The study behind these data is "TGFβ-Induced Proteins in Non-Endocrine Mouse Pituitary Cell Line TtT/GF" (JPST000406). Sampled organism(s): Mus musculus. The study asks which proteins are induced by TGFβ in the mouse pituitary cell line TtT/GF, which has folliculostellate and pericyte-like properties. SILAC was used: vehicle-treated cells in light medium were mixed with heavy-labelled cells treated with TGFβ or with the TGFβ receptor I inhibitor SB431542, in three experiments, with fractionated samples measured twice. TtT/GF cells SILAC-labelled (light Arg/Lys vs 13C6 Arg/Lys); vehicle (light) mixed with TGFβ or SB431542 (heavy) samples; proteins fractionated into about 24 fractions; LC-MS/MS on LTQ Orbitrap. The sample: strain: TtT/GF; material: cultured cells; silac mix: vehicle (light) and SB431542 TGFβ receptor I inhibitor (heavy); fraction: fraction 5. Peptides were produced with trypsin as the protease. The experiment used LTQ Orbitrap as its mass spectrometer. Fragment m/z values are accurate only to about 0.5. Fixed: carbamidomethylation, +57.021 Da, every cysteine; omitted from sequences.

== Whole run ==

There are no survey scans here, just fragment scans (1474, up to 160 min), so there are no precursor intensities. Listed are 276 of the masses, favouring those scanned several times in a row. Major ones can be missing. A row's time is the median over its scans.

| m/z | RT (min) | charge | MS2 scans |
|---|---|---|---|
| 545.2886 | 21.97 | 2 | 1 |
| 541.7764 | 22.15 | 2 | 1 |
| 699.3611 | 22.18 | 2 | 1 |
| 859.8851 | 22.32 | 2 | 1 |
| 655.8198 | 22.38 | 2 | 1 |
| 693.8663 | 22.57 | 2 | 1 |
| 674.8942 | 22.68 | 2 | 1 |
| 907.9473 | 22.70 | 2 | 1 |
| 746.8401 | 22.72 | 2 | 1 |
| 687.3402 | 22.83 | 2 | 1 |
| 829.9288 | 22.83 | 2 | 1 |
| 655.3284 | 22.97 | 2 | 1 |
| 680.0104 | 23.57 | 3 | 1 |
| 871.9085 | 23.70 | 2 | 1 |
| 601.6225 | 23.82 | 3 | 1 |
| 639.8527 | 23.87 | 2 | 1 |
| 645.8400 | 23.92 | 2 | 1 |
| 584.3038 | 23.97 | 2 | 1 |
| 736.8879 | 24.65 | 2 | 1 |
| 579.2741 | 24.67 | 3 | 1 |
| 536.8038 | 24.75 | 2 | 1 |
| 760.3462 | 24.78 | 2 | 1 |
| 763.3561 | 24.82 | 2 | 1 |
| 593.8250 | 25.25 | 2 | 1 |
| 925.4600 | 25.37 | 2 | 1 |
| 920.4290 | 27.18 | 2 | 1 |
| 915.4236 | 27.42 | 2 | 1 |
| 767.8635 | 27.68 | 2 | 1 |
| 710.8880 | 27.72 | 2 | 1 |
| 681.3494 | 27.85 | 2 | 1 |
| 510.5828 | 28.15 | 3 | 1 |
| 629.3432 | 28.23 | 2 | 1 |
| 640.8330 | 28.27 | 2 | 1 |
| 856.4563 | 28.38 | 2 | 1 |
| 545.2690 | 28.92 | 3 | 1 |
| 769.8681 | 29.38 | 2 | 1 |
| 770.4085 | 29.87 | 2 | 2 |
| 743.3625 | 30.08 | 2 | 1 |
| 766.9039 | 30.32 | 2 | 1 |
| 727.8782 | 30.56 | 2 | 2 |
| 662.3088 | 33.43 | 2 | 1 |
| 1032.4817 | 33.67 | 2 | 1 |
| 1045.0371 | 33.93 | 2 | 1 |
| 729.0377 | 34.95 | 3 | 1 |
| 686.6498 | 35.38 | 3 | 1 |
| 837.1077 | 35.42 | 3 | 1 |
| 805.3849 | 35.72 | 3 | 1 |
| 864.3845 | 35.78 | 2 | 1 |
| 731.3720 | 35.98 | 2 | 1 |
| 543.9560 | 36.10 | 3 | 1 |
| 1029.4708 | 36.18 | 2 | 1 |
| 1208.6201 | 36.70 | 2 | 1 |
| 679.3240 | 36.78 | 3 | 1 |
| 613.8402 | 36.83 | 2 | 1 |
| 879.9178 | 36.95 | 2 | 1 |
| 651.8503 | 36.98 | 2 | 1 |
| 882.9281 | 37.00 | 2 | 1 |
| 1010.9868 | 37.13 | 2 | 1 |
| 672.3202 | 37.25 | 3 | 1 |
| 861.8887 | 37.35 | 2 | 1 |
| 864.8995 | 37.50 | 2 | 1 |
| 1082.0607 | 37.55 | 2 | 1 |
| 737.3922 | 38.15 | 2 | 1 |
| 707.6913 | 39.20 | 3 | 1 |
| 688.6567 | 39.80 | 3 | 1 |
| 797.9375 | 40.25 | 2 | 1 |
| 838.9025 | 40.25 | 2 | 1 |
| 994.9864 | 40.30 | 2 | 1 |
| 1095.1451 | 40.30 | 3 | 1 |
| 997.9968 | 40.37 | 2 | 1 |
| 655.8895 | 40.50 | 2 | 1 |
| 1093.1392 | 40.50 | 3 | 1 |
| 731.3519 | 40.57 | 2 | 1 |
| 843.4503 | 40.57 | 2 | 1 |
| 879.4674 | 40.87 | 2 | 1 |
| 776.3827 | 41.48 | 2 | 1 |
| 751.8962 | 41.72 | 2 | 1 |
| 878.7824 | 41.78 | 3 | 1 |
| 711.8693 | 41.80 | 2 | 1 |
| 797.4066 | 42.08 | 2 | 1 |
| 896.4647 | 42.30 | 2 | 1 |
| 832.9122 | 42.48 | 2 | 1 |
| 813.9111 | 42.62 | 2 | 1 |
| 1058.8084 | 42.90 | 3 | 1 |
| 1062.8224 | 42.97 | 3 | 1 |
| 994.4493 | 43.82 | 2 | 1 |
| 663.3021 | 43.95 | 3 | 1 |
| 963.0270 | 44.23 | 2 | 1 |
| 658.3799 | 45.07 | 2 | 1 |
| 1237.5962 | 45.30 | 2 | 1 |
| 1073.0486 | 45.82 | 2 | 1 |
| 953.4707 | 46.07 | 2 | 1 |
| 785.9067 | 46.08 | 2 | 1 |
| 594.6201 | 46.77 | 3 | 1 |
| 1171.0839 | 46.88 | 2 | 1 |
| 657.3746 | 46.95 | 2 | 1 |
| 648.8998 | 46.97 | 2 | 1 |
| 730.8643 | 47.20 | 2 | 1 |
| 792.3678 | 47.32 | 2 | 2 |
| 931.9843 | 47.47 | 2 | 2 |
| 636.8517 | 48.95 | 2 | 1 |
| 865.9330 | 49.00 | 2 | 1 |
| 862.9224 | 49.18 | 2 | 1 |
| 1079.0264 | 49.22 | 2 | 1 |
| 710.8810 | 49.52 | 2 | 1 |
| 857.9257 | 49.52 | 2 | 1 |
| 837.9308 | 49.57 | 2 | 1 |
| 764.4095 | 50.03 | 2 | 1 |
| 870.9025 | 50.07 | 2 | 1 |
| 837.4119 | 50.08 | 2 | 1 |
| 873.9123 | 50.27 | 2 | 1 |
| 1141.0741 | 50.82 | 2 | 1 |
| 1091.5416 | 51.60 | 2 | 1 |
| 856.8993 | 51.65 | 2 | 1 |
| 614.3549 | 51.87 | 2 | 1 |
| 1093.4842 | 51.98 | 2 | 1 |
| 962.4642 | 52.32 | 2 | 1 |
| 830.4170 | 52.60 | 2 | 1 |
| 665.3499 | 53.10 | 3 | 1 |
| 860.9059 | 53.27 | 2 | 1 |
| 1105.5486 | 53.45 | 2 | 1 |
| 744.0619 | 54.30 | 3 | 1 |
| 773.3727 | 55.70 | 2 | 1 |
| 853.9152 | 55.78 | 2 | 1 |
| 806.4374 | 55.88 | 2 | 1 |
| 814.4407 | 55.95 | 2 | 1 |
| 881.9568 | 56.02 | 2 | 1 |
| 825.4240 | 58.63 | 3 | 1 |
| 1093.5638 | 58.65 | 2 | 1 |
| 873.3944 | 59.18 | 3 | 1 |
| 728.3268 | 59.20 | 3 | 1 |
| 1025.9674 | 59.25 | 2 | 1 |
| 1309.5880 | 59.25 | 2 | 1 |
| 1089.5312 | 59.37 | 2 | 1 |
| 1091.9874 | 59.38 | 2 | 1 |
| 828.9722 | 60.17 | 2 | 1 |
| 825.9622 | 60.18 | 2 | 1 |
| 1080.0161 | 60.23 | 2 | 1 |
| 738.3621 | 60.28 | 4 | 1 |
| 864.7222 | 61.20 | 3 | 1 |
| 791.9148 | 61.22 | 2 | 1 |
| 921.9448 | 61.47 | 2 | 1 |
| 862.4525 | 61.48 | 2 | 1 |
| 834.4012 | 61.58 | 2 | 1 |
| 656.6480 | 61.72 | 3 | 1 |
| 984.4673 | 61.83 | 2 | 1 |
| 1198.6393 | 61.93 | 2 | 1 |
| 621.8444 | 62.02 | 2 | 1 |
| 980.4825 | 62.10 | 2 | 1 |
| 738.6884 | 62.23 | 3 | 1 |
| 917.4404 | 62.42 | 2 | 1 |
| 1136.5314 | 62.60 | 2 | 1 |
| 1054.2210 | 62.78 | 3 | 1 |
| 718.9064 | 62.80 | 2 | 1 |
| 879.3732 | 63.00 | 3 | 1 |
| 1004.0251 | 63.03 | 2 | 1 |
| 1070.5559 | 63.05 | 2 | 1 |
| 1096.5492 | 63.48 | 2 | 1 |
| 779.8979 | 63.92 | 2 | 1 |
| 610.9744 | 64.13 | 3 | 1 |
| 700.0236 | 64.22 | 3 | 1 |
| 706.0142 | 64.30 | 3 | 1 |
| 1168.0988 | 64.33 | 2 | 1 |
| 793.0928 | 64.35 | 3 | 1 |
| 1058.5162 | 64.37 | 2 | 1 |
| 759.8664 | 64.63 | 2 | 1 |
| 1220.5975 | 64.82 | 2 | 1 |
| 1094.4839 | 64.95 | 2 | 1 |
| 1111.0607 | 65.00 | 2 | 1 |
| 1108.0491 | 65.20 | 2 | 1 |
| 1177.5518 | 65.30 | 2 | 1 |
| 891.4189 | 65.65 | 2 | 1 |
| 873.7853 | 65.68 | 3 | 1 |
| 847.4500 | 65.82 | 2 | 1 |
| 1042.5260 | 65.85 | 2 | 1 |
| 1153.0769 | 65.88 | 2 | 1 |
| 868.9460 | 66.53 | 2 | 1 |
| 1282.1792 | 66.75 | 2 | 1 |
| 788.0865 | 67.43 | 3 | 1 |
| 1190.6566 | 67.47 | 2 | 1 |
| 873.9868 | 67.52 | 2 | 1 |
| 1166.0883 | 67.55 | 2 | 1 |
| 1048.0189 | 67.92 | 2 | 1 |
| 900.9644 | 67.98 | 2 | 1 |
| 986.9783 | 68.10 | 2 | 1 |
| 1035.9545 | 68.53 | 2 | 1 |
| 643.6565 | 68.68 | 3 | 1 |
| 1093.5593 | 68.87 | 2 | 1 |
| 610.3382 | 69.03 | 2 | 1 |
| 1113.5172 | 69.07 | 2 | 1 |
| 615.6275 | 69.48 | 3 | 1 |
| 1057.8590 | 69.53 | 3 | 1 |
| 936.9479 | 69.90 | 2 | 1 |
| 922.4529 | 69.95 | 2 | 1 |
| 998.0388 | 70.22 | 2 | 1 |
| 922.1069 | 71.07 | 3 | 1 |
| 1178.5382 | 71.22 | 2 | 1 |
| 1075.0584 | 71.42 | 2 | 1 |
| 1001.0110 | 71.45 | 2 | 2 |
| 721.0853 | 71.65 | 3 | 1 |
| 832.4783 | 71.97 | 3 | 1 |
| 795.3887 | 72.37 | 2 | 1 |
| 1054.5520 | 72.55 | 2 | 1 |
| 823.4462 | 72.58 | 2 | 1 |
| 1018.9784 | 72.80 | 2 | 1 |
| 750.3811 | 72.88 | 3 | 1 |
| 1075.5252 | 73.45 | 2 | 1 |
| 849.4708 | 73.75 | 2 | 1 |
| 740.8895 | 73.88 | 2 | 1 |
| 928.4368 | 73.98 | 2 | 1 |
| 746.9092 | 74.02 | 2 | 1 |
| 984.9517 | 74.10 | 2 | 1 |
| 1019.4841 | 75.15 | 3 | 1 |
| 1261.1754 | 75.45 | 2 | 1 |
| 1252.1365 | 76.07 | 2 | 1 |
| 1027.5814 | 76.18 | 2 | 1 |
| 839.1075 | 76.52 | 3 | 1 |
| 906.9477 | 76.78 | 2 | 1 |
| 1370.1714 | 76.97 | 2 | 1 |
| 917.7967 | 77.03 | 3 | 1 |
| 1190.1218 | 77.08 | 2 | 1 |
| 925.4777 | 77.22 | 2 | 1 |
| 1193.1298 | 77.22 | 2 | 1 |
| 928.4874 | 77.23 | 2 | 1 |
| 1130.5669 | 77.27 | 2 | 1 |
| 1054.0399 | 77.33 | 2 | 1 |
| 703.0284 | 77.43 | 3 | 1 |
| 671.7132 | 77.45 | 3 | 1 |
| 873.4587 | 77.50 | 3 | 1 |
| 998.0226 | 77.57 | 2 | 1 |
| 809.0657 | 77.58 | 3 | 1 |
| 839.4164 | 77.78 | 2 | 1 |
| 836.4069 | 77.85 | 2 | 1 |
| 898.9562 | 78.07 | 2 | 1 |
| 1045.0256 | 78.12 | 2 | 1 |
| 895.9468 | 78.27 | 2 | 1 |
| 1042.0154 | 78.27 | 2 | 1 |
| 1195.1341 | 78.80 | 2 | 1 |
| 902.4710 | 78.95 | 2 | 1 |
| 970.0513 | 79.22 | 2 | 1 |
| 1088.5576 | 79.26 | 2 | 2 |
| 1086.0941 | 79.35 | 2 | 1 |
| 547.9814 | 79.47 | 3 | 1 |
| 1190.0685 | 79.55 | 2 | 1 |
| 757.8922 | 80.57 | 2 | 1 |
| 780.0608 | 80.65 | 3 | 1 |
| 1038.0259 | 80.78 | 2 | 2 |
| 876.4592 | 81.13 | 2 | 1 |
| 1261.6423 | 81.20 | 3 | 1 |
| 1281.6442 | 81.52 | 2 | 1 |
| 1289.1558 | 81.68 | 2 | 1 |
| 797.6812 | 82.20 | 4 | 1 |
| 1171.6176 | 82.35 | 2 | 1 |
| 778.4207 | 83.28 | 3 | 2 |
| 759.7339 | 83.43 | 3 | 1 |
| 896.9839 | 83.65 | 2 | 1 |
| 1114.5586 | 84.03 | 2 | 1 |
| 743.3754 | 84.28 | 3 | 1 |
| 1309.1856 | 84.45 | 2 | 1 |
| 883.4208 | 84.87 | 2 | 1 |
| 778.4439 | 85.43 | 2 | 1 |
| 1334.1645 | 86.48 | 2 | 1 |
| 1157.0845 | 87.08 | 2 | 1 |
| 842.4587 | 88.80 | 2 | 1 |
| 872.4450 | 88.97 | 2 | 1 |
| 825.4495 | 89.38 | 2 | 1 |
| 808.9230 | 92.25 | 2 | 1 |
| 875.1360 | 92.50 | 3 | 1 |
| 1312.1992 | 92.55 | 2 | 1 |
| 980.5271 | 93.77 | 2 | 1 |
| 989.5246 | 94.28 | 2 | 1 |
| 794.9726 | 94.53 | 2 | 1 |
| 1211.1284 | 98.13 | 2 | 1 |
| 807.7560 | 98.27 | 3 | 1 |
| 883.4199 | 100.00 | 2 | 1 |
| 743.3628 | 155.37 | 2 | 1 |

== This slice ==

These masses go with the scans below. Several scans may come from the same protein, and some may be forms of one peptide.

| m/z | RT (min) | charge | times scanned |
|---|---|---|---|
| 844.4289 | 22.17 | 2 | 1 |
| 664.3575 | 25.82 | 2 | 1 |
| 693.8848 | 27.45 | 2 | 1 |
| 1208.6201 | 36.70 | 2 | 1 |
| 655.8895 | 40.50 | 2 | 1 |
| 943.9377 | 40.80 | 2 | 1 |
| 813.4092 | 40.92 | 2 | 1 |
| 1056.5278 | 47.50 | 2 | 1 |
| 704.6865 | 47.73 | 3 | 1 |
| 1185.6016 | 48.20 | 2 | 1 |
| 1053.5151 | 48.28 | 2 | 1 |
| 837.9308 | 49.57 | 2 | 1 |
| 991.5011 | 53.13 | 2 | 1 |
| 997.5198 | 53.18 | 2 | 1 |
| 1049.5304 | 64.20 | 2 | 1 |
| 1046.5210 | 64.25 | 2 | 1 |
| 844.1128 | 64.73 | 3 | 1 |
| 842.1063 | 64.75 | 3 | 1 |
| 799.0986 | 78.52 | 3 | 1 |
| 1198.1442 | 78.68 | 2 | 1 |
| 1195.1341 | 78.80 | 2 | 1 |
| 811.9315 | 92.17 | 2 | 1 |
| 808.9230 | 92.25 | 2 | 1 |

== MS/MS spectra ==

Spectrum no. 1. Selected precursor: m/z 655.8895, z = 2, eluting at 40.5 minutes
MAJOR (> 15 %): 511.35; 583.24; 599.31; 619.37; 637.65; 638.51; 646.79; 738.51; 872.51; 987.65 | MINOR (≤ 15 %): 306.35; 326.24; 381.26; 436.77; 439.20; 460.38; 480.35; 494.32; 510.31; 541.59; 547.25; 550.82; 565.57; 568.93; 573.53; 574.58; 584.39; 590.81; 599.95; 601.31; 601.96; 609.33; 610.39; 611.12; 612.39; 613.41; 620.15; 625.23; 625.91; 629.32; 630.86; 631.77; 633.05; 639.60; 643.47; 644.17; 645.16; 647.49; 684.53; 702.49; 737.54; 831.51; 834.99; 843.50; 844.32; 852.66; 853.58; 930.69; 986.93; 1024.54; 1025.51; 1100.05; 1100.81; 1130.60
Fragment matches: y3 +SLR(+6.02) = 381.26, y4 +V = 480.35, y5 +E = 609.33, y6 +E = 738.51, y7 +K(+6.02) = 872.51, y8 +D = 987.65, y9 +I = 1100.81, y9++ = 550.82, y10++ +P = 599.31, b4 = 439.20, b5 +K(+6.02) = 573.53, b6 +E = 702.49, b7 +E = 831.51, b8 +V = 930.69, b10 +SL = 1130.60, b3-H2O = 306.35, b6-H2O = 684.53, precursor-H2O++ = 646.79, y5 isotope = 610.39
Possible identities:
- LPIDK(+6.02)EEVSLR(+6.02) (99%)
Source protein: Structural maintenance of chromosomes protein 3 (Smc3, Q9CW03)

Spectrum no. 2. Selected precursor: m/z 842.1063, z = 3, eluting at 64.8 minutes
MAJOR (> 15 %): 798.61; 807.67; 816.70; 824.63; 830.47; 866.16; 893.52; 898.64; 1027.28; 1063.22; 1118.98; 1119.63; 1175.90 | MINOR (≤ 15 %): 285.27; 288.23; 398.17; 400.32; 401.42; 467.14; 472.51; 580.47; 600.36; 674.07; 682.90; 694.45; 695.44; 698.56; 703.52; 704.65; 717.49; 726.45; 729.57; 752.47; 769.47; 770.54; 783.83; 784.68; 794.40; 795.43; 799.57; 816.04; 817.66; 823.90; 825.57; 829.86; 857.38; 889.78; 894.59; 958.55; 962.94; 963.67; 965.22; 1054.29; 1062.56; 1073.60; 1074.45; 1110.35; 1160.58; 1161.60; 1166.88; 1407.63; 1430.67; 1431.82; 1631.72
Fragment matches: y2 +LR = 288.23, y3 +I = 401.42, y5 +QA = 600.36, y6 +E = 729.57, y8 +TQ = 958.55, y9 +D = 1073.60, y10 +S = 1160.58, y13++ +GST = 703.52, y15 +PE = 1631.72, y15++ = 816.70, y16++ +V = 866.16, y18++ +VV = 965.22, y20++ +PV = 1063.22, b3 +YHV = 400.32, b7 = 794.40, b8 +V = 893.52, b10 +PE = 1119.63, b13++ +GST = 682.90, b14++ +S = 726.45, b15++ +D = 783.83, b17++ +TQ = 898.64, b18++ +E = 962.94, b19++ +Q = 1027.28, b20++ +A = 1062.56, b21++ +I = 1118.98, b22++ +L = 1175.90, y13-H2O++ = 694.45, y15-H2O++ = 807.67, b14-H2O++ = 717.49, b21-H2O++ = 1110.35, y20-H2O++ or b20-NH3++ = 1054.29, b7 isotope = 795.43, b8 isotope = 894.59, y9 isotope = 1074.45, y10 isotope = 1161.60
Possible identities:
- YHVPVVVVPEGSTSDTQEQAILR (99%)
Source protein: Dolichyl-diphosphooligosaccharide--protein glycosyltransferase subunit 2 (Rpn2, Q9DBG6)

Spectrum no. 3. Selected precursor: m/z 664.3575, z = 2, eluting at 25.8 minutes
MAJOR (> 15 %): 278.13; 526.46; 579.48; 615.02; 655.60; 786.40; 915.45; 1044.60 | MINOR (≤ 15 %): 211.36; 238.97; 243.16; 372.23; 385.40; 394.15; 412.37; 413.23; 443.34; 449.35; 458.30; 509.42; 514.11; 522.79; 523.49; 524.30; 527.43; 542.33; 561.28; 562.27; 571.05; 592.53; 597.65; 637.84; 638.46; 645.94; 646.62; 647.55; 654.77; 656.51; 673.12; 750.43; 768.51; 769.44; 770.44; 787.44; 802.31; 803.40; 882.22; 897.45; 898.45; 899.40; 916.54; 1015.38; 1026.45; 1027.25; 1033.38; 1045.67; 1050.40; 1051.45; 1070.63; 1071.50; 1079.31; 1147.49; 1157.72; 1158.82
Fragment matches: y2 +PR(+6.02) = 278.13, y3 +K(+6.02) = 412.37, y4 +N = 526.46, y6 +ME = 786.40, y7 +E = 915.45, y7++ = 458.30, y8 +E = 1044.60, y8++ = 522.79, y9 +L = 1157.72, y9++ = 579.48, y10++ +A = 615.02, b5 = 542.33, b7 +ME = 802.31, b9 +NK(+6.02) = 1050.40, y4-NH3 = 509.42, y5-NH3 = 638.46, y6-H2O = 768.51, y6-NH3 = 769.44, y7-H2O = 897.45, y8-H2O = 1026.45, a4 = 385.40, y4 isotope = 527.43, y6-NH3 isotope = 770.44, y6 isotope = 787.44, b7 isotope = 803.40, y8 isotope = 1045.67, b9 isotope = 1051.45, y9 isotope = 1158.82
Possible identities:
- VALEEMENK(+6.02)PR(+6.02) (99%)
Source protein: E3 ubiquitin-protein ligase UBR4 (Ubr4, A2AN08)

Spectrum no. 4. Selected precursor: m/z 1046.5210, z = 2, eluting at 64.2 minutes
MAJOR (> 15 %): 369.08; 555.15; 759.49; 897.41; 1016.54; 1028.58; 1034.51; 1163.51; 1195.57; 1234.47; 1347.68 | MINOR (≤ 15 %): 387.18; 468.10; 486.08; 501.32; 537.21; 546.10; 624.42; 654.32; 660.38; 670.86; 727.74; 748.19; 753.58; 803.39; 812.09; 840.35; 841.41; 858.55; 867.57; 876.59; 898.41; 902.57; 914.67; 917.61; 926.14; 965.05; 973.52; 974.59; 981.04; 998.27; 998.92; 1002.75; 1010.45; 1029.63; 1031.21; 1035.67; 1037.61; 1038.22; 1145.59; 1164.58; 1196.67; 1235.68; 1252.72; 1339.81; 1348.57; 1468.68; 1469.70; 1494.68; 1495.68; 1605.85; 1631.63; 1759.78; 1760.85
Fragment matches: y5 = 624.42, y7 +SE = 840.35, y8 +G = 897.41, y9 +H = 1034.51, y10 +E = 1163.51, y11 +A = 1234.47, y12 +L = 1347.68, y13 +F = 1494.68, y14++ +Q = 812.09, y15++ +E = 876.59, y16++ +V = 926.14, b7 = 858.55, b10 +AEH = 1195.57, b11 +G = 1252.72, b12 +S = 1339.81, b13 +E = 1468.68, b14 +Y = 1631.63, b15 +Q = 1759.78, b17++ +SV = 973.52, y9-H2O = 1016.54, y10-H2O = 1145.59, y14-NH3 = 1605.85, y17-H2O++ = 981.04, precursor-H2O++ = 1037.61, y8 isotope = 898.41, y9 isotope = 1035.67, y10 isotope = 1164.58, b10 isotope = 1196.67, y12 isotope = 1348.57, b13 isotope = 1469.70, y13 isotope = 1495.68, b15 isotope = 1760.85
Possible identities:
- LQVEQFLAEHGSEYQSVK (99%)
Source protein: Procollagen-lysine,2-oxoglutarate 5-dioxygenase 1 (Plod1, Q9R0E2)

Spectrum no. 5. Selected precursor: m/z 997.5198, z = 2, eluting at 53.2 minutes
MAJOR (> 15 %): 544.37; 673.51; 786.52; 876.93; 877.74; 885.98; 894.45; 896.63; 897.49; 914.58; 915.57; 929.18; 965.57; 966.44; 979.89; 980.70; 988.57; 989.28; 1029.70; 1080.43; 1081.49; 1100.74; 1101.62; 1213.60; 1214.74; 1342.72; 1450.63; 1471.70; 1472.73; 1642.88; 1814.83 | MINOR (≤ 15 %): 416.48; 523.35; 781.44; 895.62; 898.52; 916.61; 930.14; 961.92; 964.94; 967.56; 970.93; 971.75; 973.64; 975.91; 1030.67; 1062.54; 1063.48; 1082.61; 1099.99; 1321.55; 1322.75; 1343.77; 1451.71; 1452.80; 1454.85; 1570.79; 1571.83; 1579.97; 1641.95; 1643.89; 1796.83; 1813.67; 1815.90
Fragment matches: y3 +TK(+6.02)R(+6.02) = 416.48, y4 +Q = 544.37, y5 +E = 673.51, y6 +L = 786.52, y7 +Q = 914.58, y8 +D = 1029.70, y9 +A = 1100.74, y10 +L = 1213.60, y11 +E = 1342.72, y12 +E = 1471.70, y13 +V = 1570.79, y14 +A = 1641.95, y16++ +SQ = 929.18, b5 = 523.35, b7 +EE = 781.44, b8 +L = 894.45, b9 +A = 965.57, b10 +D = 1080.43, b12 +QL = 1321.55, b13 +E = 1450.63, b16 +QTK(+6.02) = 1813.67, y7-H2O = 896.63, y7-NH3 = 897.49, y12-NH3 = 1454.85, b10-H2O = 1062.54, b16-NH3 = 1796.83, precursor-H2O++ = 988.57, b8 isotope = 895.62, y7-NH3 isotope = 898.52, y7 isotope = 915.57, b9 isotope = 966.44, y8 isotope = 1030.67, b10 isotope = 1081.49, y9 isotope = 1101.62, y10 isotope = 1214.74, y11 isotope = 1343.77, b13 isotope = 1451.71, y12 isotope = 1472.73
Possible identities:
- HSQAVEELADQLEQTK(+6.02)R(+6.02) (99%)
Source protein: Myosin-9 (Myh9, Q8VDD5)

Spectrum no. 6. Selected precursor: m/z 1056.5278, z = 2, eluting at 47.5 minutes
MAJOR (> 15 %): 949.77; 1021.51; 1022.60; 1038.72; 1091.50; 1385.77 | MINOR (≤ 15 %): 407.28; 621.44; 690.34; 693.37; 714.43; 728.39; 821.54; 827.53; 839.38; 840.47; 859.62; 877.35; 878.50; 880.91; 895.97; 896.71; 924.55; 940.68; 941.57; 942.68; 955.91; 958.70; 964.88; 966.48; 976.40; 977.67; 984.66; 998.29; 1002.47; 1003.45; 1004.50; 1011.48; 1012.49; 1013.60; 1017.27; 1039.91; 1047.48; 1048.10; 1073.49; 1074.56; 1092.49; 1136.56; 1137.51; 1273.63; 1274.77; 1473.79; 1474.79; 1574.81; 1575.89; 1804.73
Fragment matches: y7 = 924.55, y8 +P = 1021.51, y9 +D = 1136.56, y10 +H = 1273.63, y12 +SL = 1473.79, y13 +T = 1574.81, y16++ +HSV = 949.77, b8 = 839.38, b9 +H = 976.40, b10 +D = 1091.50, y8-H2O = 1003.45, y12-H2O++ = 728.39, y16-H2O++ = 940.68, b8-H2O = 821.54, b10-H2O = 1073.49, precursor-H2O++ = 1047.48, b8 isotope = 840.47, y8 isotope = 1022.60, b10-H2O isotope = 1074.56, b10 isotope = 1092.49, y9 isotope = 1137.51, y10 isotope = 1274.77, y12 isotope = 1474.79, y13 isotope = 1575.89
Possible identities:
- VDHSVTSLHDPPLFEEQR(+6.02) (99%)
Source protein: Extracellular matrix protein 1 (Ecm1, Q61508)

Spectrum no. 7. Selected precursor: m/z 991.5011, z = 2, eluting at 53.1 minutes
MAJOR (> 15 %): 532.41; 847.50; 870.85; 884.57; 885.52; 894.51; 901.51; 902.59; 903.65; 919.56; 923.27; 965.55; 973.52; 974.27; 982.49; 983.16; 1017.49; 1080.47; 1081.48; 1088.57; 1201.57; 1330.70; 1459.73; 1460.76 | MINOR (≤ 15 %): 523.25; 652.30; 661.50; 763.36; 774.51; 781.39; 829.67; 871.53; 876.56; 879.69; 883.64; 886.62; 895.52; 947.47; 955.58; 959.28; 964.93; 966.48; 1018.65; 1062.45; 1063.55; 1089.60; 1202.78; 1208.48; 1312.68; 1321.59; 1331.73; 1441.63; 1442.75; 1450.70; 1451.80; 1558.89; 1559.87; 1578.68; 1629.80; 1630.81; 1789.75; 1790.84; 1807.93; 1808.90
Against scan 5, the neutral mass is about 12.04 Da lighter. The peaks in common include scan 5's b5, b7, b8, b9, b10, b12 and b13. Shifted by that mass: that scan's y4 to 532.41, y5 to 661.50, y6 to 774.51, y7 to 902.59, y8 to 1017.49.
Fragment matches: y4 = 532.41, y5 +E = 661.50, y6 +L = 774.51, y7 +Q = 902.59, y8 +D = 1017.49, y9 +A = 1088.57, y10 +L = 1201.57, y11 +E = 1330.70, y12 +E = 1459.73, y13 +V = 1558.89, y14 +A = 1629.80, y15++ +Q = 879.69, y16++ +S = 923.27, b5 = 523.25, b6 +E = 652.30, b7 +E = 781.39, b8 +L = 894.51, b9 +A = 965.55, b10 +D = 1080.47, b11 +Q = 1208.48, b12 +L = 1321.59, b13 +E = 1450.70, b14 +Q = 1578.68, b16 +TK = 1807.93, y7-H2O = 884.57, y7-NH3 = 885.52, y11-H2O = 1312.68, y12-H2O = 1441.63, b7-H2O = 763.36, b8-H2O = 876.56, b9-H2O = 947.47, b10-H2O = 1062.45, b16-H2O = 1789.75, precursor-H2O++ = 982.49, y7-NH3 isotope = 886.62, b8 isotope = 895.52, y7 isotope = 903.65, b9 isotope = 966.48, y8 isotope = 1018.65, b10 isotope = 1081.48, y9 isotope = 1089.60, y11 isotope = 1331.73, b13 isotope = 1451.80, y12 isotope = 1460.76, y13 isotope = 1559.87, y14 isotope = 1630.81, b16 isotope = 1808.90
Possible identities:
- HSQAVEELADQLEQTKR (99%)
Source protein: Myosin-9 (Myh9, Q8VDD5)

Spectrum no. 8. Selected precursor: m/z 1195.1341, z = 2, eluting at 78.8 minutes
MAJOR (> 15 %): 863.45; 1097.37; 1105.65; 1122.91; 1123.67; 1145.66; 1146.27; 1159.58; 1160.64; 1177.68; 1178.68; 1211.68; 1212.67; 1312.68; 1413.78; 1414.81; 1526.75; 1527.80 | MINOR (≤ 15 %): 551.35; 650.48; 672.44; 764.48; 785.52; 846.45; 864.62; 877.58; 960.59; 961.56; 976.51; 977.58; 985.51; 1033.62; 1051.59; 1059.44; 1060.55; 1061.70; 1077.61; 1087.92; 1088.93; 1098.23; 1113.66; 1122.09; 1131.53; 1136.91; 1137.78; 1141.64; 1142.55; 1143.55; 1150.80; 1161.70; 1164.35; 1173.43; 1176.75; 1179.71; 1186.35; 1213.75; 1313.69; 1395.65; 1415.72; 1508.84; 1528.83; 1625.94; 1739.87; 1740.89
Fragment matches: y6 = 672.44, y7 +L = 785.52, y9 +TV = 985.51, y11 +PE = 1211.68, y12 +T = 1312.68, y13 +T = 1413.78, y14 +L = 1526.75, y15 +V = 1625.94, y16 +N = 1739.87, y21++ = 1097.37, y22++ +P = 1145.66, b7 = 650.48, b8 +N = 764.48, b9 +V = 863.45, b10 +L = 976.51, b11 +T = 1077.61, b12 +T = 1178.68, b22++ = 1122.09, y13-H2O = 1395.65, y14-H2O = 1508.84, b9-NH3 = 846.45, b12-H2O = 1160.64, precursor-H2O++ = 1186.35, b9 isotope = 864.62, b10 isotope = 977.58, b12-H2O isotope = 1161.70, b12 isotope = 1179.71, y11 isotope = 1212.67, y12 isotope = 1313.69, y13 isotope = 1414.81, y14 isotope = 1527.80, y16 isotope = 1740.89
Possible identities:
- VPPGGLENVLTTPETVLTGHTEK (99%)
Source protein: Coronin-7 (Coro7, Q9D2V7)

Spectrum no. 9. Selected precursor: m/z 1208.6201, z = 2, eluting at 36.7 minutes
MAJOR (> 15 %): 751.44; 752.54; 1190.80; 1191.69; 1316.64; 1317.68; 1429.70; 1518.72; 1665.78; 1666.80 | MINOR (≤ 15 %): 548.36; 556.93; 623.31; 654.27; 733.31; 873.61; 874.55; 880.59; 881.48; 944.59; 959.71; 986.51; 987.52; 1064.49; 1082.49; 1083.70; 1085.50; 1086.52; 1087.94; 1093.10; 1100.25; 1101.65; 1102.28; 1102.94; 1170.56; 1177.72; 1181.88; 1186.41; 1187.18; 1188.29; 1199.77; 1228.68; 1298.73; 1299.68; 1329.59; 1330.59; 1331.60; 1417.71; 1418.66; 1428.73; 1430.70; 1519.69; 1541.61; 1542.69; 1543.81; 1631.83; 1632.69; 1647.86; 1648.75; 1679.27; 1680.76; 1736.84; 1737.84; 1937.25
Fragment matches: y6 = 654.27, y7 +P = 751.44, y12 = 1316.64, y13 +T = 1417.71, y14 +T = 1518.72, y15 +I = 1631.83, y18++ +GND = 959.71, y21++ +GVT = 1087.94, b17 = 1665.78, y7-H2O = 733.31, y12-H2O = 1298.73, y12-NH3 = 1299.68, b12-H2O = 1082.49, b17-H2O = 1647.86, y8 or b10-H2O = 880.59, precursor-H2O++ = 1199.77, y7 isotope = 752.54, y12 isotope = 1317.68, y13 isotope = 1418.66, y15 isotope = 1632.69, b17 isotope = 1666.80
Possible identities:
- AAVGVTGNDITTPPNKEPPPSPEK (90%)
Source protein: Microtubule-associated protein 4 (Map4, P27546)

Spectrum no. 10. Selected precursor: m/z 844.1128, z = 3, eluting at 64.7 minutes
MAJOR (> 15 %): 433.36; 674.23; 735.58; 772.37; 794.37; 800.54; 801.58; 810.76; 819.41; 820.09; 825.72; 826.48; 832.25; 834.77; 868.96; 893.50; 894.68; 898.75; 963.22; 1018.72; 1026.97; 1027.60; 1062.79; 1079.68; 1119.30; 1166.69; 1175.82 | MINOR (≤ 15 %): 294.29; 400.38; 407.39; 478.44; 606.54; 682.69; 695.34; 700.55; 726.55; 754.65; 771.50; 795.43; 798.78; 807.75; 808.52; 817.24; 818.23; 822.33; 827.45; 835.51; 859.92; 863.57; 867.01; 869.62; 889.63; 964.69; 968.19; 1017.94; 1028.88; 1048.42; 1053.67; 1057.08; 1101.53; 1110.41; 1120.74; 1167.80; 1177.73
Relative to scan 2, this peptide measures about 6.02 Da heavier. Recurring here: scan 2's b8, b14++, b17++, b18++, b19++, b20++, b21++ and b22++. Moved by the same mass: that scan's y2 to 294.29, y3 to 407.39, y5 to 606.54, y6 to 735.58, y8 to 964.69.
Fragment matches: y2 +LR(+6.02) = 294.29, y3 +I = 407.39, y4 +A = 478.44, y5 +Q = 606.54, y6 +E = 735.58, y7 +Q = 863.57, y8 +T = 964.69, y9 +D = 1079.68, y10 +S = 1166.69, y15++ = 819.41, y16++ +V = 868.96, y18++ +VV = 968.19, b3 +YHV = 400.38, b6 +PVV = 695.34, b7 +V = 794.37, b8 +V = 893.50, b14++ = 726.55, b16++ +DT = 834.77, b17++ +Q = 898.75, b18++ +E = 963.22, b19++ +Q = 1026.97, b20++ +A = 1062.79, b21++ +I = 1119.30, b22++ +L = 1175.82, y16-H2O++ = 859.92, b10-H2O = 1101.53, b17-H2O++ = 889.63, b20-H2O++ = 1053.67, b7 isotope = 795.43, b8 isotope = 894.68, y10 isotope = 1167.80
Possible identities:
- YHVPVVVVPEGSTSDTQEQAILR(+6.02) (99%)
Source protein: Dolichyl-diphosphooligosaccharide--protein glycosyltransferase subunit 2 (Rpn2, Q9DBG6)

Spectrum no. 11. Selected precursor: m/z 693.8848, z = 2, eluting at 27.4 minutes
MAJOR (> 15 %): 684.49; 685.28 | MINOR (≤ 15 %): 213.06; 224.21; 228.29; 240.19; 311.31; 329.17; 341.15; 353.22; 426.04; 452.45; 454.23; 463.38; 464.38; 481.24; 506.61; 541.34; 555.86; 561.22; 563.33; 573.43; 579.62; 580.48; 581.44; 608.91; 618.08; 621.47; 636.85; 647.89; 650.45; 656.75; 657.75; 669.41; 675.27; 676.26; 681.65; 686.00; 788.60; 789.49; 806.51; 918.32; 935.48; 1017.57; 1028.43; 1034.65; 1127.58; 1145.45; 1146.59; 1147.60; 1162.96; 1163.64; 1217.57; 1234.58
Fragment matches: y3 +EAK(+6.02) = 353.22, b7 = 806.51, b8 +E = 935.48, b9 +V = 1034.65, b10 +E = 1163.64, b11 +A = 1234.58, b10-NH3 = 1146.59, precursor-H2O++ = 685.28, b10-NH3 isotope = 1147.60
Possible identities:
- QISSLR(+6.02)DEVEAK(+6.02) (99%)
Source protein: Kinesin-1 heavy chain (Kif5b, Q61768)

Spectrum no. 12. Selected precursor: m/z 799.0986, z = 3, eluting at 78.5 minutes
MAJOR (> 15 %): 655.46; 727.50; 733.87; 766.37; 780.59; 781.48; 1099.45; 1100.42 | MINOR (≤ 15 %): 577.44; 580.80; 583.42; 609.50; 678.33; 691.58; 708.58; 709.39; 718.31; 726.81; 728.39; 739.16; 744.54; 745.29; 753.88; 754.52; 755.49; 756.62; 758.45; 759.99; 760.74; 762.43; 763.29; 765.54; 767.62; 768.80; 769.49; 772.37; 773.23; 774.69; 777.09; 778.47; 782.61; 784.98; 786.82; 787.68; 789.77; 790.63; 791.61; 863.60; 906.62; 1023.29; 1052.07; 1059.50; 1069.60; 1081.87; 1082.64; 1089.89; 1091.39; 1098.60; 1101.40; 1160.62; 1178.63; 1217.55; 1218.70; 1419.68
Relative to scan 8, this peptide measures about 6.02 Da heavier. The peaks in common include scan 8's b9 and b12. Moved by the same mass, divided by the ion's charge: scan 8's y6 to 678.33, y11 to 1217.55, y21++ to 1100.42.
Fragment matches: y5 = 577.44, y6 +T = 678.33, y11 = 1217.55, y11++ = 609.50, y21++ = 1100.42, y21+++ = 733.87, y22+++ +P = 766.37, b9 = 863.60, b12 +LTT = 1178.63, b15++ +PET = 753.88, y21-H2O++ or y21-NH3++ = 1091.39, y11 isotope = 1218.70
Possible identities:
- VPPGGLENVLTTPETVLTGHTEK(+6.02) (90%)
Source protein: Coronin-7 (Coro7, Q9D2V7)

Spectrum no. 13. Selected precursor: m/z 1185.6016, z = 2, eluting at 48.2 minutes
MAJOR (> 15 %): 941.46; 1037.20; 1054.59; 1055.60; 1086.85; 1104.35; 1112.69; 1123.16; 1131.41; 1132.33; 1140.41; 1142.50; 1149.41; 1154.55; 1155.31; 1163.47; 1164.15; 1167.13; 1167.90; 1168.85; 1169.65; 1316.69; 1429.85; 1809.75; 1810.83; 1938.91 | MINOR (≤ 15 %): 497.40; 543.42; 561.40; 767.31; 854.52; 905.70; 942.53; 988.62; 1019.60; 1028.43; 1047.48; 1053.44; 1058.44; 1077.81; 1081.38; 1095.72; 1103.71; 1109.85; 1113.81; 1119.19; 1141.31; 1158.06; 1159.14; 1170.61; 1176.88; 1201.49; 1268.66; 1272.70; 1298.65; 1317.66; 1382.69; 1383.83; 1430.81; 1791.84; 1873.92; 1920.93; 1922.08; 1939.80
Fragment matches: y4 = 497.40, y8 = 767.31, y9 +S = 854.52, y10 +S = 941.46, y11 +I = 1054.59, y12 +D = 1169.65, y13 +V = 1268.66, y14 +N = 1382.69, y18 = 1809.75, y18++ = 905.70, y19 +E = 1938.91, y20++ +K(+6.02) = 1037.20, y21++ +V = 1086.85, b5 = 561.40, b9 = 988.62, b11 +NV = 1201.49, b12 +D = 1316.69, b13 +I = 1429.85, b19 = 1873.92, b22++ +TGW = 1109.85, y18-H2O = 1791.84, y19-H2O = 1920.93, y21-H2O++ = 1077.81, b5-H2O = 543.42, b12-H2O = 1298.65, precursor-H2O++ = 1176.88, y10 isotope = 942.53, y11 isotope = 1055.60, y12 isotope = 1170.61, b12 isotope = 1317.66, y14 isotope = 1383.83, b13 isotope = 1430.81, y18 isotope = 1810.83, y19-H2O isotope = 1922.08, y19 isotope = 1939.80
Possible identities:
- TPVK(+6.02)EPNSENVDISSGGGVTGWK(+6.02) (99%)
Source protein: Ras-related protein Rab-10 (Rab10, P61027)

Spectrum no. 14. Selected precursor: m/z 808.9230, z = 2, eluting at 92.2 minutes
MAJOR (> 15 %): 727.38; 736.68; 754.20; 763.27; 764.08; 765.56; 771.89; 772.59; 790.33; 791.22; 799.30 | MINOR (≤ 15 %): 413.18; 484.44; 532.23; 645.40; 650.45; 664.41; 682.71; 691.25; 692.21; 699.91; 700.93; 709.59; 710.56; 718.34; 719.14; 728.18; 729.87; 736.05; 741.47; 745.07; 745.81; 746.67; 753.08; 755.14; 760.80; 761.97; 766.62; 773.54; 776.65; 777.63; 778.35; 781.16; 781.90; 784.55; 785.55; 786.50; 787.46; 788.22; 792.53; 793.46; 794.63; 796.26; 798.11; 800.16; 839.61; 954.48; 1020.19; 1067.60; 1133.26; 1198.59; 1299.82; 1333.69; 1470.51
Fragment matches: y3 +EHK = 413.18, y4 +A = 484.44, y6 +LL = 710.56, y7 +E = 839.61, y8 +D = 954.48, y9 +L = 1067.60, y10 +M = 1198.59, y11 +T = 1299.82, y11++ = 650.45, y12++ +V = 699.91, b7 = 778.35, b12 = 1333.69, b13++ +H = 736.05, b5-H2O = 532.23, b6-H2O = 645.40
Possible identities:
- AFVTMLDELLAEHK (99%)
Source protein: Cytochrome P450 (Cyp2d22, Q9JKY7)

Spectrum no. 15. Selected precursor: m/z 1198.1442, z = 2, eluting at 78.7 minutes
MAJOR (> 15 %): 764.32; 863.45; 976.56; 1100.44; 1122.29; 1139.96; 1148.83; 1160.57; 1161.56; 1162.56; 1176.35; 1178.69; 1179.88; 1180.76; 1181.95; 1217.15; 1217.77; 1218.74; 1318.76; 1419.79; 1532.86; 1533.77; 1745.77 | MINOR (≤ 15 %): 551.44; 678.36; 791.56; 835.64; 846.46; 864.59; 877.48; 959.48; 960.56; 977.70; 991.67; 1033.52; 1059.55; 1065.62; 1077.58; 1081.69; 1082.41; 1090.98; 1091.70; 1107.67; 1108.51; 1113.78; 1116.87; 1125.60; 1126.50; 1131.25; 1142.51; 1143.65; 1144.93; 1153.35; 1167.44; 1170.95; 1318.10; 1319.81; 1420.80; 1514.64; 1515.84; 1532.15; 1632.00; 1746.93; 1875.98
The same neutral mass as scan 12, at another charge and at about the same time. Recurring here: scan 12's b9, b12, y6, y11 and y21++.
Fragment matches: y6 = 678.36, y7 +L = 791.56, y9 +TV = 991.67, y11 +PE = 1217.77, y12 +T = 1318.76, y13 +T = 1419.79, y14 +L = 1532.86, y15 +V = 1632.00, y21++ = 1100.44, y22++ +P = 1148.83, b8 = 764.32, b9 +V = 863.45, b10 +L = 976.56, b11 +T = 1077.58, b12 +T = 1178.69, b19 = 1875.98, b22++ +HTE = 1122.29, y14-NH3 = 1515.84, b9-NH3 = 846.46, b10-NH3 = 959.48, b11-H2O = 1059.55, b12-H2O = 1160.57, b9 isotope = 864.59, b10 isotope = 977.70, b12-H2O isotope = 1161.56, y11 isotope = 1218.74, y12 isotope = 1319.81, y13 isotope = 1420.80, y14 isotope = 1533.77
Possible identities:
- VPPGGLENVLTTPETVLTGHTEK(+6.02) (99%)
Source protein: Coronin-7 (Coro7, Q9D2V7)

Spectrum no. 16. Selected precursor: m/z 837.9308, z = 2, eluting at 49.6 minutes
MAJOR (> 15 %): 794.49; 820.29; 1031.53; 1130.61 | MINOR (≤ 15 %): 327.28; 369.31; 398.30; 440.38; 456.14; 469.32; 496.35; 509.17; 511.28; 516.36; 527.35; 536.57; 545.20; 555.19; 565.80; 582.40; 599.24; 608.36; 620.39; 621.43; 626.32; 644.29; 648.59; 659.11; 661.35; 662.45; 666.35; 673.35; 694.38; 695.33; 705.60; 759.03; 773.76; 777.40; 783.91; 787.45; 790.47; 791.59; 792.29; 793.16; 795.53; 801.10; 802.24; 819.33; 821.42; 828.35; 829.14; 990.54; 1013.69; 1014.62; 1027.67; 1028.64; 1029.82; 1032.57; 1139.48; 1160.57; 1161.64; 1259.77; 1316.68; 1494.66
Fragment matches: y5 = 673.35, y6 +N = 787.45, y8 +PF = 1031.53, y8++ = 516.36, y9 +V = 1130.61, y9++ = 565.80, y11 +GE = 1316.68, y12++ +A = 694.38, b6 = 545.20, b7 +V = 644.29, b11 = 1139.48, b14 +EIL = 1494.66, y8-NH3 = 1014.62, b7-H2O = 626.32, y8 isotope = 1032.57
Possible identities:
- ASEAGEVPFNHEILR(+6.02) (99%)
Source protein: COP9 signalosome complex subunit 6 (Cops6, O88545)

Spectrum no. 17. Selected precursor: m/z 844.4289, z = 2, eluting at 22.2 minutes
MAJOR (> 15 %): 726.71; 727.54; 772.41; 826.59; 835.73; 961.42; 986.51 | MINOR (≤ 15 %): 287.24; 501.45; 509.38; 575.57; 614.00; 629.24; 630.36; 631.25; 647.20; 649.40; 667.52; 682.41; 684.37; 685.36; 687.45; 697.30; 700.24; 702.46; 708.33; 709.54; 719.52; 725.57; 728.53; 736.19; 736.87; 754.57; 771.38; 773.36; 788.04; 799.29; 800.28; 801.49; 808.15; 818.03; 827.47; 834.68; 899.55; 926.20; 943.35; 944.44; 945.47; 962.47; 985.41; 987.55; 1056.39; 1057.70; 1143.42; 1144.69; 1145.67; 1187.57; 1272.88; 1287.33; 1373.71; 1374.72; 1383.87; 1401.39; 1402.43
Fragment matches: y4 = 501.45, y5 +E = 630.36, y6 +P = 727.54, y8 +GD = 899.55, y9 +S = 986.51, y10 +A = 1057.70, y11 +S = 1144.69, y13++ +TQ = 687.45, y14++ +V = 736.87, b7 = 702.46, b10 +SGD = 961.42, b12 +PE = 1187.57, y6-H2O = 709.54, b7-H2O = 684.37, b7-NH3 = 685.36, b8-H2O = 771.38, b8-NH3 = 772.41, b10-H2O = 943.35, precursor-H2O++ = 835.73, y6 isotope = 728.53, b8-NH3 isotope = 773.36, b10 isotope = 962.47, y9 isotope = 987.55, y11 isotope = 1145.67
Possible identities:
- NTVTQSASGDPEVDK(+6.02)K(+6.02) (99%)
Source protein: Eukaryotic translation initiation factor 2A (Eif2a, Q8BJW6)

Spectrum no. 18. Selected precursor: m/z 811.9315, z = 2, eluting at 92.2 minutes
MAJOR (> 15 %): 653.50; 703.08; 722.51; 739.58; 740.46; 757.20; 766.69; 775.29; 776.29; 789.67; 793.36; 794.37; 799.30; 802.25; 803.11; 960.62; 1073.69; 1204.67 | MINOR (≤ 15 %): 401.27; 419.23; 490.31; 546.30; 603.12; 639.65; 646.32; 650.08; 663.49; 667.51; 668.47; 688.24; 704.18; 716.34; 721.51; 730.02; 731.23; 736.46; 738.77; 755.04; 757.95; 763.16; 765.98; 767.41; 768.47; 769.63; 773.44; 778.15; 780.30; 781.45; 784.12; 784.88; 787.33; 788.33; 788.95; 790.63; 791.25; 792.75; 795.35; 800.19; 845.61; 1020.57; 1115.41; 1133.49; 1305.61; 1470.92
Against scan 14, this peptide measures about 6.02 Da heavier. Shifted by that mass: scan 14's y4 to 490.31, y6 to 716.34, y7 to 845.61, y8 to 960.62, y9 to 1073.69.
Fragment matches: y4 = 490.31, y6 +LL = 716.34, y7 +E = 845.61, y8 +D = 960.62, y9 +L = 1073.69, y11 +TM = 1305.61, y11++ = 653.50, y12++ +V = 703.08, b6 = 663.49, b9 +DEL = 1020.57, b10 +L = 1133.49, b13 +AEH = 1470.92, b4-H2O or y3-H2O = 401.27, y10++ or y5 = 603.12, y10 or b11 = 1204.67
Possible identities:
- AFVTMLDELLAEHK(+6.02) (99%)
Source protein: Cytochrome P450 (Cyp2d22, Q9JKY7)

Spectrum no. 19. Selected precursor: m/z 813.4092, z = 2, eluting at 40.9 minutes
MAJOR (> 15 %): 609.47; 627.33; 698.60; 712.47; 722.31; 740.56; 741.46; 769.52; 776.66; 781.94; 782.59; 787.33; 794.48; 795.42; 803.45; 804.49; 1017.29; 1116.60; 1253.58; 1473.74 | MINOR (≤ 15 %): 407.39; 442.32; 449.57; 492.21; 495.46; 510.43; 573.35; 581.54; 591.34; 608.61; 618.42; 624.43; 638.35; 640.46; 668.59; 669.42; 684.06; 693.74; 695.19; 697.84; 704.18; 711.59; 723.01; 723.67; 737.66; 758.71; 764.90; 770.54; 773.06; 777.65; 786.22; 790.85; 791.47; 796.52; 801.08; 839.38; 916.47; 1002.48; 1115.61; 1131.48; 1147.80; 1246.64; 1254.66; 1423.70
Fragment matches: y4 = 495.46, y5 +E = 624.43, y6 +Y = 787.33, y7 +E = 916.47, y8 +T = 1017.29, y9 +V = 1116.60, y10 +H = 1253.58, y10++ = 627.33, y11++ +L = 684.06, y12 +G = 1423.70, y12++ = 712.47, b5 = 510.43, b6 +V = 609.47, b8 +TE = 839.38, b9 +Y = 1002.48, b10 +E = 1131.48, b11 +D = 1246.64, b13 +NL = 1473.74, y6-H2O = 769.52, y10-H2O++ = 618.42, b5-H2O = 492.21, b6-H2O = 591.34, a6 = 581.54, precursor-H2O++ = 804.49, y6-H2O isotope = 770.54, y10 isotope = 1254.66
Possible identities:
- TTGLHVTEYEDNLK(+6.02) (99%)
Source protein: Electron transfer flavoprotein-ubiquinone oxidoreductase, mitochondrial (Etfdh, Q921G7)

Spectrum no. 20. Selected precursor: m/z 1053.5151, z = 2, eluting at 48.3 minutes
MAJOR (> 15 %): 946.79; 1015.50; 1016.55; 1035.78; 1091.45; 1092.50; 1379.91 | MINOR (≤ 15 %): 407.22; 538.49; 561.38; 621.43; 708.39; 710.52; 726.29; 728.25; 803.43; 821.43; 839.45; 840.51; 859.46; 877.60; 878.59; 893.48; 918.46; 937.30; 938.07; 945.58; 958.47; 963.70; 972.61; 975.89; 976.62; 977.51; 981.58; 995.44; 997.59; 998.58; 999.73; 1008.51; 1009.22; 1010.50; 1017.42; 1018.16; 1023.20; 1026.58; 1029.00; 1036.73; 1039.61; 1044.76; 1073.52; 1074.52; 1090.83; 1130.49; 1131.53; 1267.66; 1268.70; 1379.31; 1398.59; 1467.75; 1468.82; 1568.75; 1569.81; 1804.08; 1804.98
Compared with scan 6, this peptide measures about 6.03 Da lighter. Recurring here: that scan's b8, b9 and b10. Moved by the same mass: that scan's y7 to 918.46, y8 to 1015.50, y9 to 1130.49, y12 to 1467.75, y13 to 1568.75.
Fragment matches: y7 = 918.46, y8 +P = 1015.50, y9 +D = 1130.49, y12 +SLH = 1467.75, y13 +T = 1568.75, y16++ +HSV = 946.79, b8 = 839.45, b9 +H = 976.62, b10 +D = 1091.45, y6-H2O = 803.43, y8-NH3 = 998.58, b9-H2O = 958.47, b10-H2O = 1073.52, precursor-H2O++ = 1044.76, b8 isotope = 840.51, b9 isotope = 977.51, y8 isotope = 1016.55, b10 isotope = 1092.50, y9 isotope = 1131.53, y12 isotope = 1468.82, y13 isotope = 1569.81
Possible identities:
- VDHSVTSLHDPPLFEEQR (99%)
Source protein: Extracellular matrix protein 1 (Ecm1, Q61508)

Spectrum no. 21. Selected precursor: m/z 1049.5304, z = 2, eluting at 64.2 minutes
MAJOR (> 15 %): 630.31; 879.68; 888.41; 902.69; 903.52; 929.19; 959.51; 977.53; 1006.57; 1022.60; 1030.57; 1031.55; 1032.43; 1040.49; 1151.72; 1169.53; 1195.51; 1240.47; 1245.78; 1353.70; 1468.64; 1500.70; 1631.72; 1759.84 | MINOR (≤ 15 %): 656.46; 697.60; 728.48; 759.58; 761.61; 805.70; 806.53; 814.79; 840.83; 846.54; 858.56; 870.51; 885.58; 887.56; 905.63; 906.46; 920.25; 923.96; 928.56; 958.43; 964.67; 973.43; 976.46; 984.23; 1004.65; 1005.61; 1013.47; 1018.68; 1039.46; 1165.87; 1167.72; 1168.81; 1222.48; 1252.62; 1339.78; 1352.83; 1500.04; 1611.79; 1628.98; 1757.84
Compared with scan 4, this peptide measures about 6.02 Da heavier. Recurring here: that scan's b7, b10, b11, b13, b14, b15 and b17++. Shifted by that mass: that scan's y5 to 630.31, y8 to 903.52, y10 to 1169.53, y11 to 1240.47, y12 to 1353.70.
Fragment matches: y5 = 630.31, y8 +GSE = 903.52, y10 +EH = 1169.53, y11 +A = 1240.47, y12 +L = 1353.70, y13 +F = 1500.70, y14++ +Q = 814.79, y15 +E = 1757.84, y15++ = 879.68, y16++ +V = 929.19, b7 = 858.56, b10 +AEH = 1195.51, b11 +G = 1252.62, b13 +SE = 1468.64, b14 +Y = 1631.72, b15 +Q = 1759.84, b16++ +S = 923.96, b17++ +V = 973.43, y14-NH3 = 1611.79, y15-H2O++ = 870.51, b6-NH3 = 728.48
Possible identities:
- LQVEQFLAEHGSEYQSVK(+6.02) (99%)
Source protein: Procollagen-lysine,2-oxoglutarate 5-dioxygenase 1 (Plod1, Q9R0E2)

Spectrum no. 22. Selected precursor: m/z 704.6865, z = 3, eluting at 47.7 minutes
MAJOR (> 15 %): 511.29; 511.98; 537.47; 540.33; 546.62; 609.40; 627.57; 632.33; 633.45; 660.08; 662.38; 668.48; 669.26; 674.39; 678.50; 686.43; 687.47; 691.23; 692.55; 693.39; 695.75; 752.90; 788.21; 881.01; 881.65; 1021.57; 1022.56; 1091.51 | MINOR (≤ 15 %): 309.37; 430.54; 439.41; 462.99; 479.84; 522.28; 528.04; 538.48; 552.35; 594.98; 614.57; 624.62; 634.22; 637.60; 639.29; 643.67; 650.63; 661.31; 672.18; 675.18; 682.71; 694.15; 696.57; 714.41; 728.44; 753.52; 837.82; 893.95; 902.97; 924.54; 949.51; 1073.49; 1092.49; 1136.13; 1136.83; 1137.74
The same neutral mass as scan 6, in a different charge state and at about the same time. Recurring here: that scan's b10, y7, y8 and y16++.
Fragment matches: y2 +QR(+6.02) = 309.37, y5 +FEE = 714.41, y7 +PL = 924.54, y8 +P = 1021.57, y8++ = 511.29, y10++ +HD = 637.60, y13++ +TSL = 788.21, y15++ +SV = 881.01, y16++ +H = 949.51, y16+++ = 633.45, b6 = 639.29, b10 = 1091.51, b10++ = 546.62, b11++ +P = 594.98, b12++ +P = 643.67, y12-H2O++ = 728.44, b9-H2O++ = 479.84, b10-H2O = 1073.49, b10-H2O++ = 537.47, b15++ or y14++ = 837.82, y8 isotope = 1022.56, b10 isotope = 1092.49
Possible identities:
- VDHSVTSLHDPPLFEEQR(+6.02) (99%)
Source protein: Extracellular matrix protein 1 (Ecm1, Q61508)

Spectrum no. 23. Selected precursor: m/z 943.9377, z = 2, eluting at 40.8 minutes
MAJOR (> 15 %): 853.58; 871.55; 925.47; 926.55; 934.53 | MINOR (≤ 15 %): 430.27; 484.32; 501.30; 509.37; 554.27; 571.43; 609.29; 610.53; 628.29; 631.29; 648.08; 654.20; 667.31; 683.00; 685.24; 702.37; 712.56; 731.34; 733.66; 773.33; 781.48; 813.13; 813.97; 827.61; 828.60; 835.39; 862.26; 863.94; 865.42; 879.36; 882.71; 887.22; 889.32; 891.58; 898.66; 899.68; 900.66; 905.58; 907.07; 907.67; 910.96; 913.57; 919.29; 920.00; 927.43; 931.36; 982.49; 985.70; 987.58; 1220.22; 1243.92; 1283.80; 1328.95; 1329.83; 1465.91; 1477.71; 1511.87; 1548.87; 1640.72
Fragment matches: y7 = 667.31, y9 +EE = 925.47, y10 +G = 982.49, y13 +SFI = 1329.83, y14++ +H = 733.66, y15++ +C = 813.97, b7 = 905.58, b13 = 1477.71, b14 +A = 1548.87, y16-H2O++ = 853.58, y9 isotope = 926.55
Possible identities:
- YPCHSFIGEESVAAGEK(+6.02) (99%)
Source protein: Inositol monophosphatase 1 (Impa1, O55023)

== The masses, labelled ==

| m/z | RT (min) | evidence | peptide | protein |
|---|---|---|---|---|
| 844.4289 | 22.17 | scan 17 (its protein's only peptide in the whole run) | NTVTQSASGDPEVDK(+6.02)K(+6.02) | Eif2a (rests on one peptide) |
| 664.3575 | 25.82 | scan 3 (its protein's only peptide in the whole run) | VALEEMENK(+6.02)PR(+6.02) | Ubr4 (rests on one peptide) |
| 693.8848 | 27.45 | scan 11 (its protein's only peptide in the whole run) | QISSLR(+6.02)DEVEAK(+6.02) | Kif5b (rests on one peptide) |
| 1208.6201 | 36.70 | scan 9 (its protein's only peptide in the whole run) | AAVGVTGNDITTPPNKEPPPSPEK | Map4 (rests on one peptide) |
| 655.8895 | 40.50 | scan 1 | LPIDK(+6.02)EEVSLR(+6.02) | Smc3 |
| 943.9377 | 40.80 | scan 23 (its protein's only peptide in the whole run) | YPCHSFIGEESVAAGEK(+6.02) | Impa1 (rests on one peptide) |
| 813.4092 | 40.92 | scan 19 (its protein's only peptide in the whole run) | TTGLHVTEYEDNLK(+6.02) | Etfdh (rests on one peptide) |
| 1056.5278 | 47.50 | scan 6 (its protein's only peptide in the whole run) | VDHSVTSLHDPPLFEEQR(+6.02) | Ecm1 (rests on one peptide) |
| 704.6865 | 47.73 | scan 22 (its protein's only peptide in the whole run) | VDHSVTSLHDPPLFEEQR(+6.02) | Ecm1 (rests on one peptide) |
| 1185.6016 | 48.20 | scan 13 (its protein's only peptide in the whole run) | TPVK(+6.02)EPNSENVDISSGGGVTGWK(+6.02) | Rab10 (rests on one peptide) |
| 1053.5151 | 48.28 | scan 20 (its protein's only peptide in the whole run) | VDHSVTSLHDPPLFEEQR | Ecm1 (rests on one peptide) |
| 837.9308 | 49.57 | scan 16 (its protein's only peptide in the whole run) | ASEAGEVPFNHEILR(+6.02) | Cops6 (rests on one peptide) |
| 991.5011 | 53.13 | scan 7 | HSQAVEELADQLEQTKR | Myh9 |
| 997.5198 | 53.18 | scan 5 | HSQAVEELADQLEQTK(+6.02)R(+6.02) | Myh9 |
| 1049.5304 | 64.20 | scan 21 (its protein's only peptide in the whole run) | LQVEQFLAEHGSEYQSVK(+6.02) | Plod1 (rests on one peptide) |
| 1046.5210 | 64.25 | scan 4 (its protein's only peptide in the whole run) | LQVEQFLAEHGSEYQSVK | Plod1 (rests on one peptide) |
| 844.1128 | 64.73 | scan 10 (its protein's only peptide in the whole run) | YHVPVVVVPEGSTSDTQEQAILR(+6.02) | Rpn2 (rests on one peptide) |
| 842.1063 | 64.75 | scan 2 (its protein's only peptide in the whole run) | YHVPVVVVPEGSTSDTQEQAILR | Rpn2 (rests on one peptide) |
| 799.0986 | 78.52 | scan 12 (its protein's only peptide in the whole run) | VPPGGLENVLTTPETVLTGHTEK(+6.02) | Coro7 (rests on one peptide) |
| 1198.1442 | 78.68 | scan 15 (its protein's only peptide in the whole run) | VPPGGLENVLTTPETVLTGHTEK(+6.02) | Coro7 (rests on one peptide) |
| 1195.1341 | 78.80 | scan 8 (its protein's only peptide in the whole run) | VPPGGLENVLTTPETVLTGHTEK | Coro7 (rests on one peptide) |
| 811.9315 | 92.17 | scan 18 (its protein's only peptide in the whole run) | AFVTMLDELLAEHK(+6.02) | Cyp2d22 (rests on one peptide) |
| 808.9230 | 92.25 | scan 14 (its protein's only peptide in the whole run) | AFVTMLDELLAEHK | Cyp2d22 (rests on one peptide) |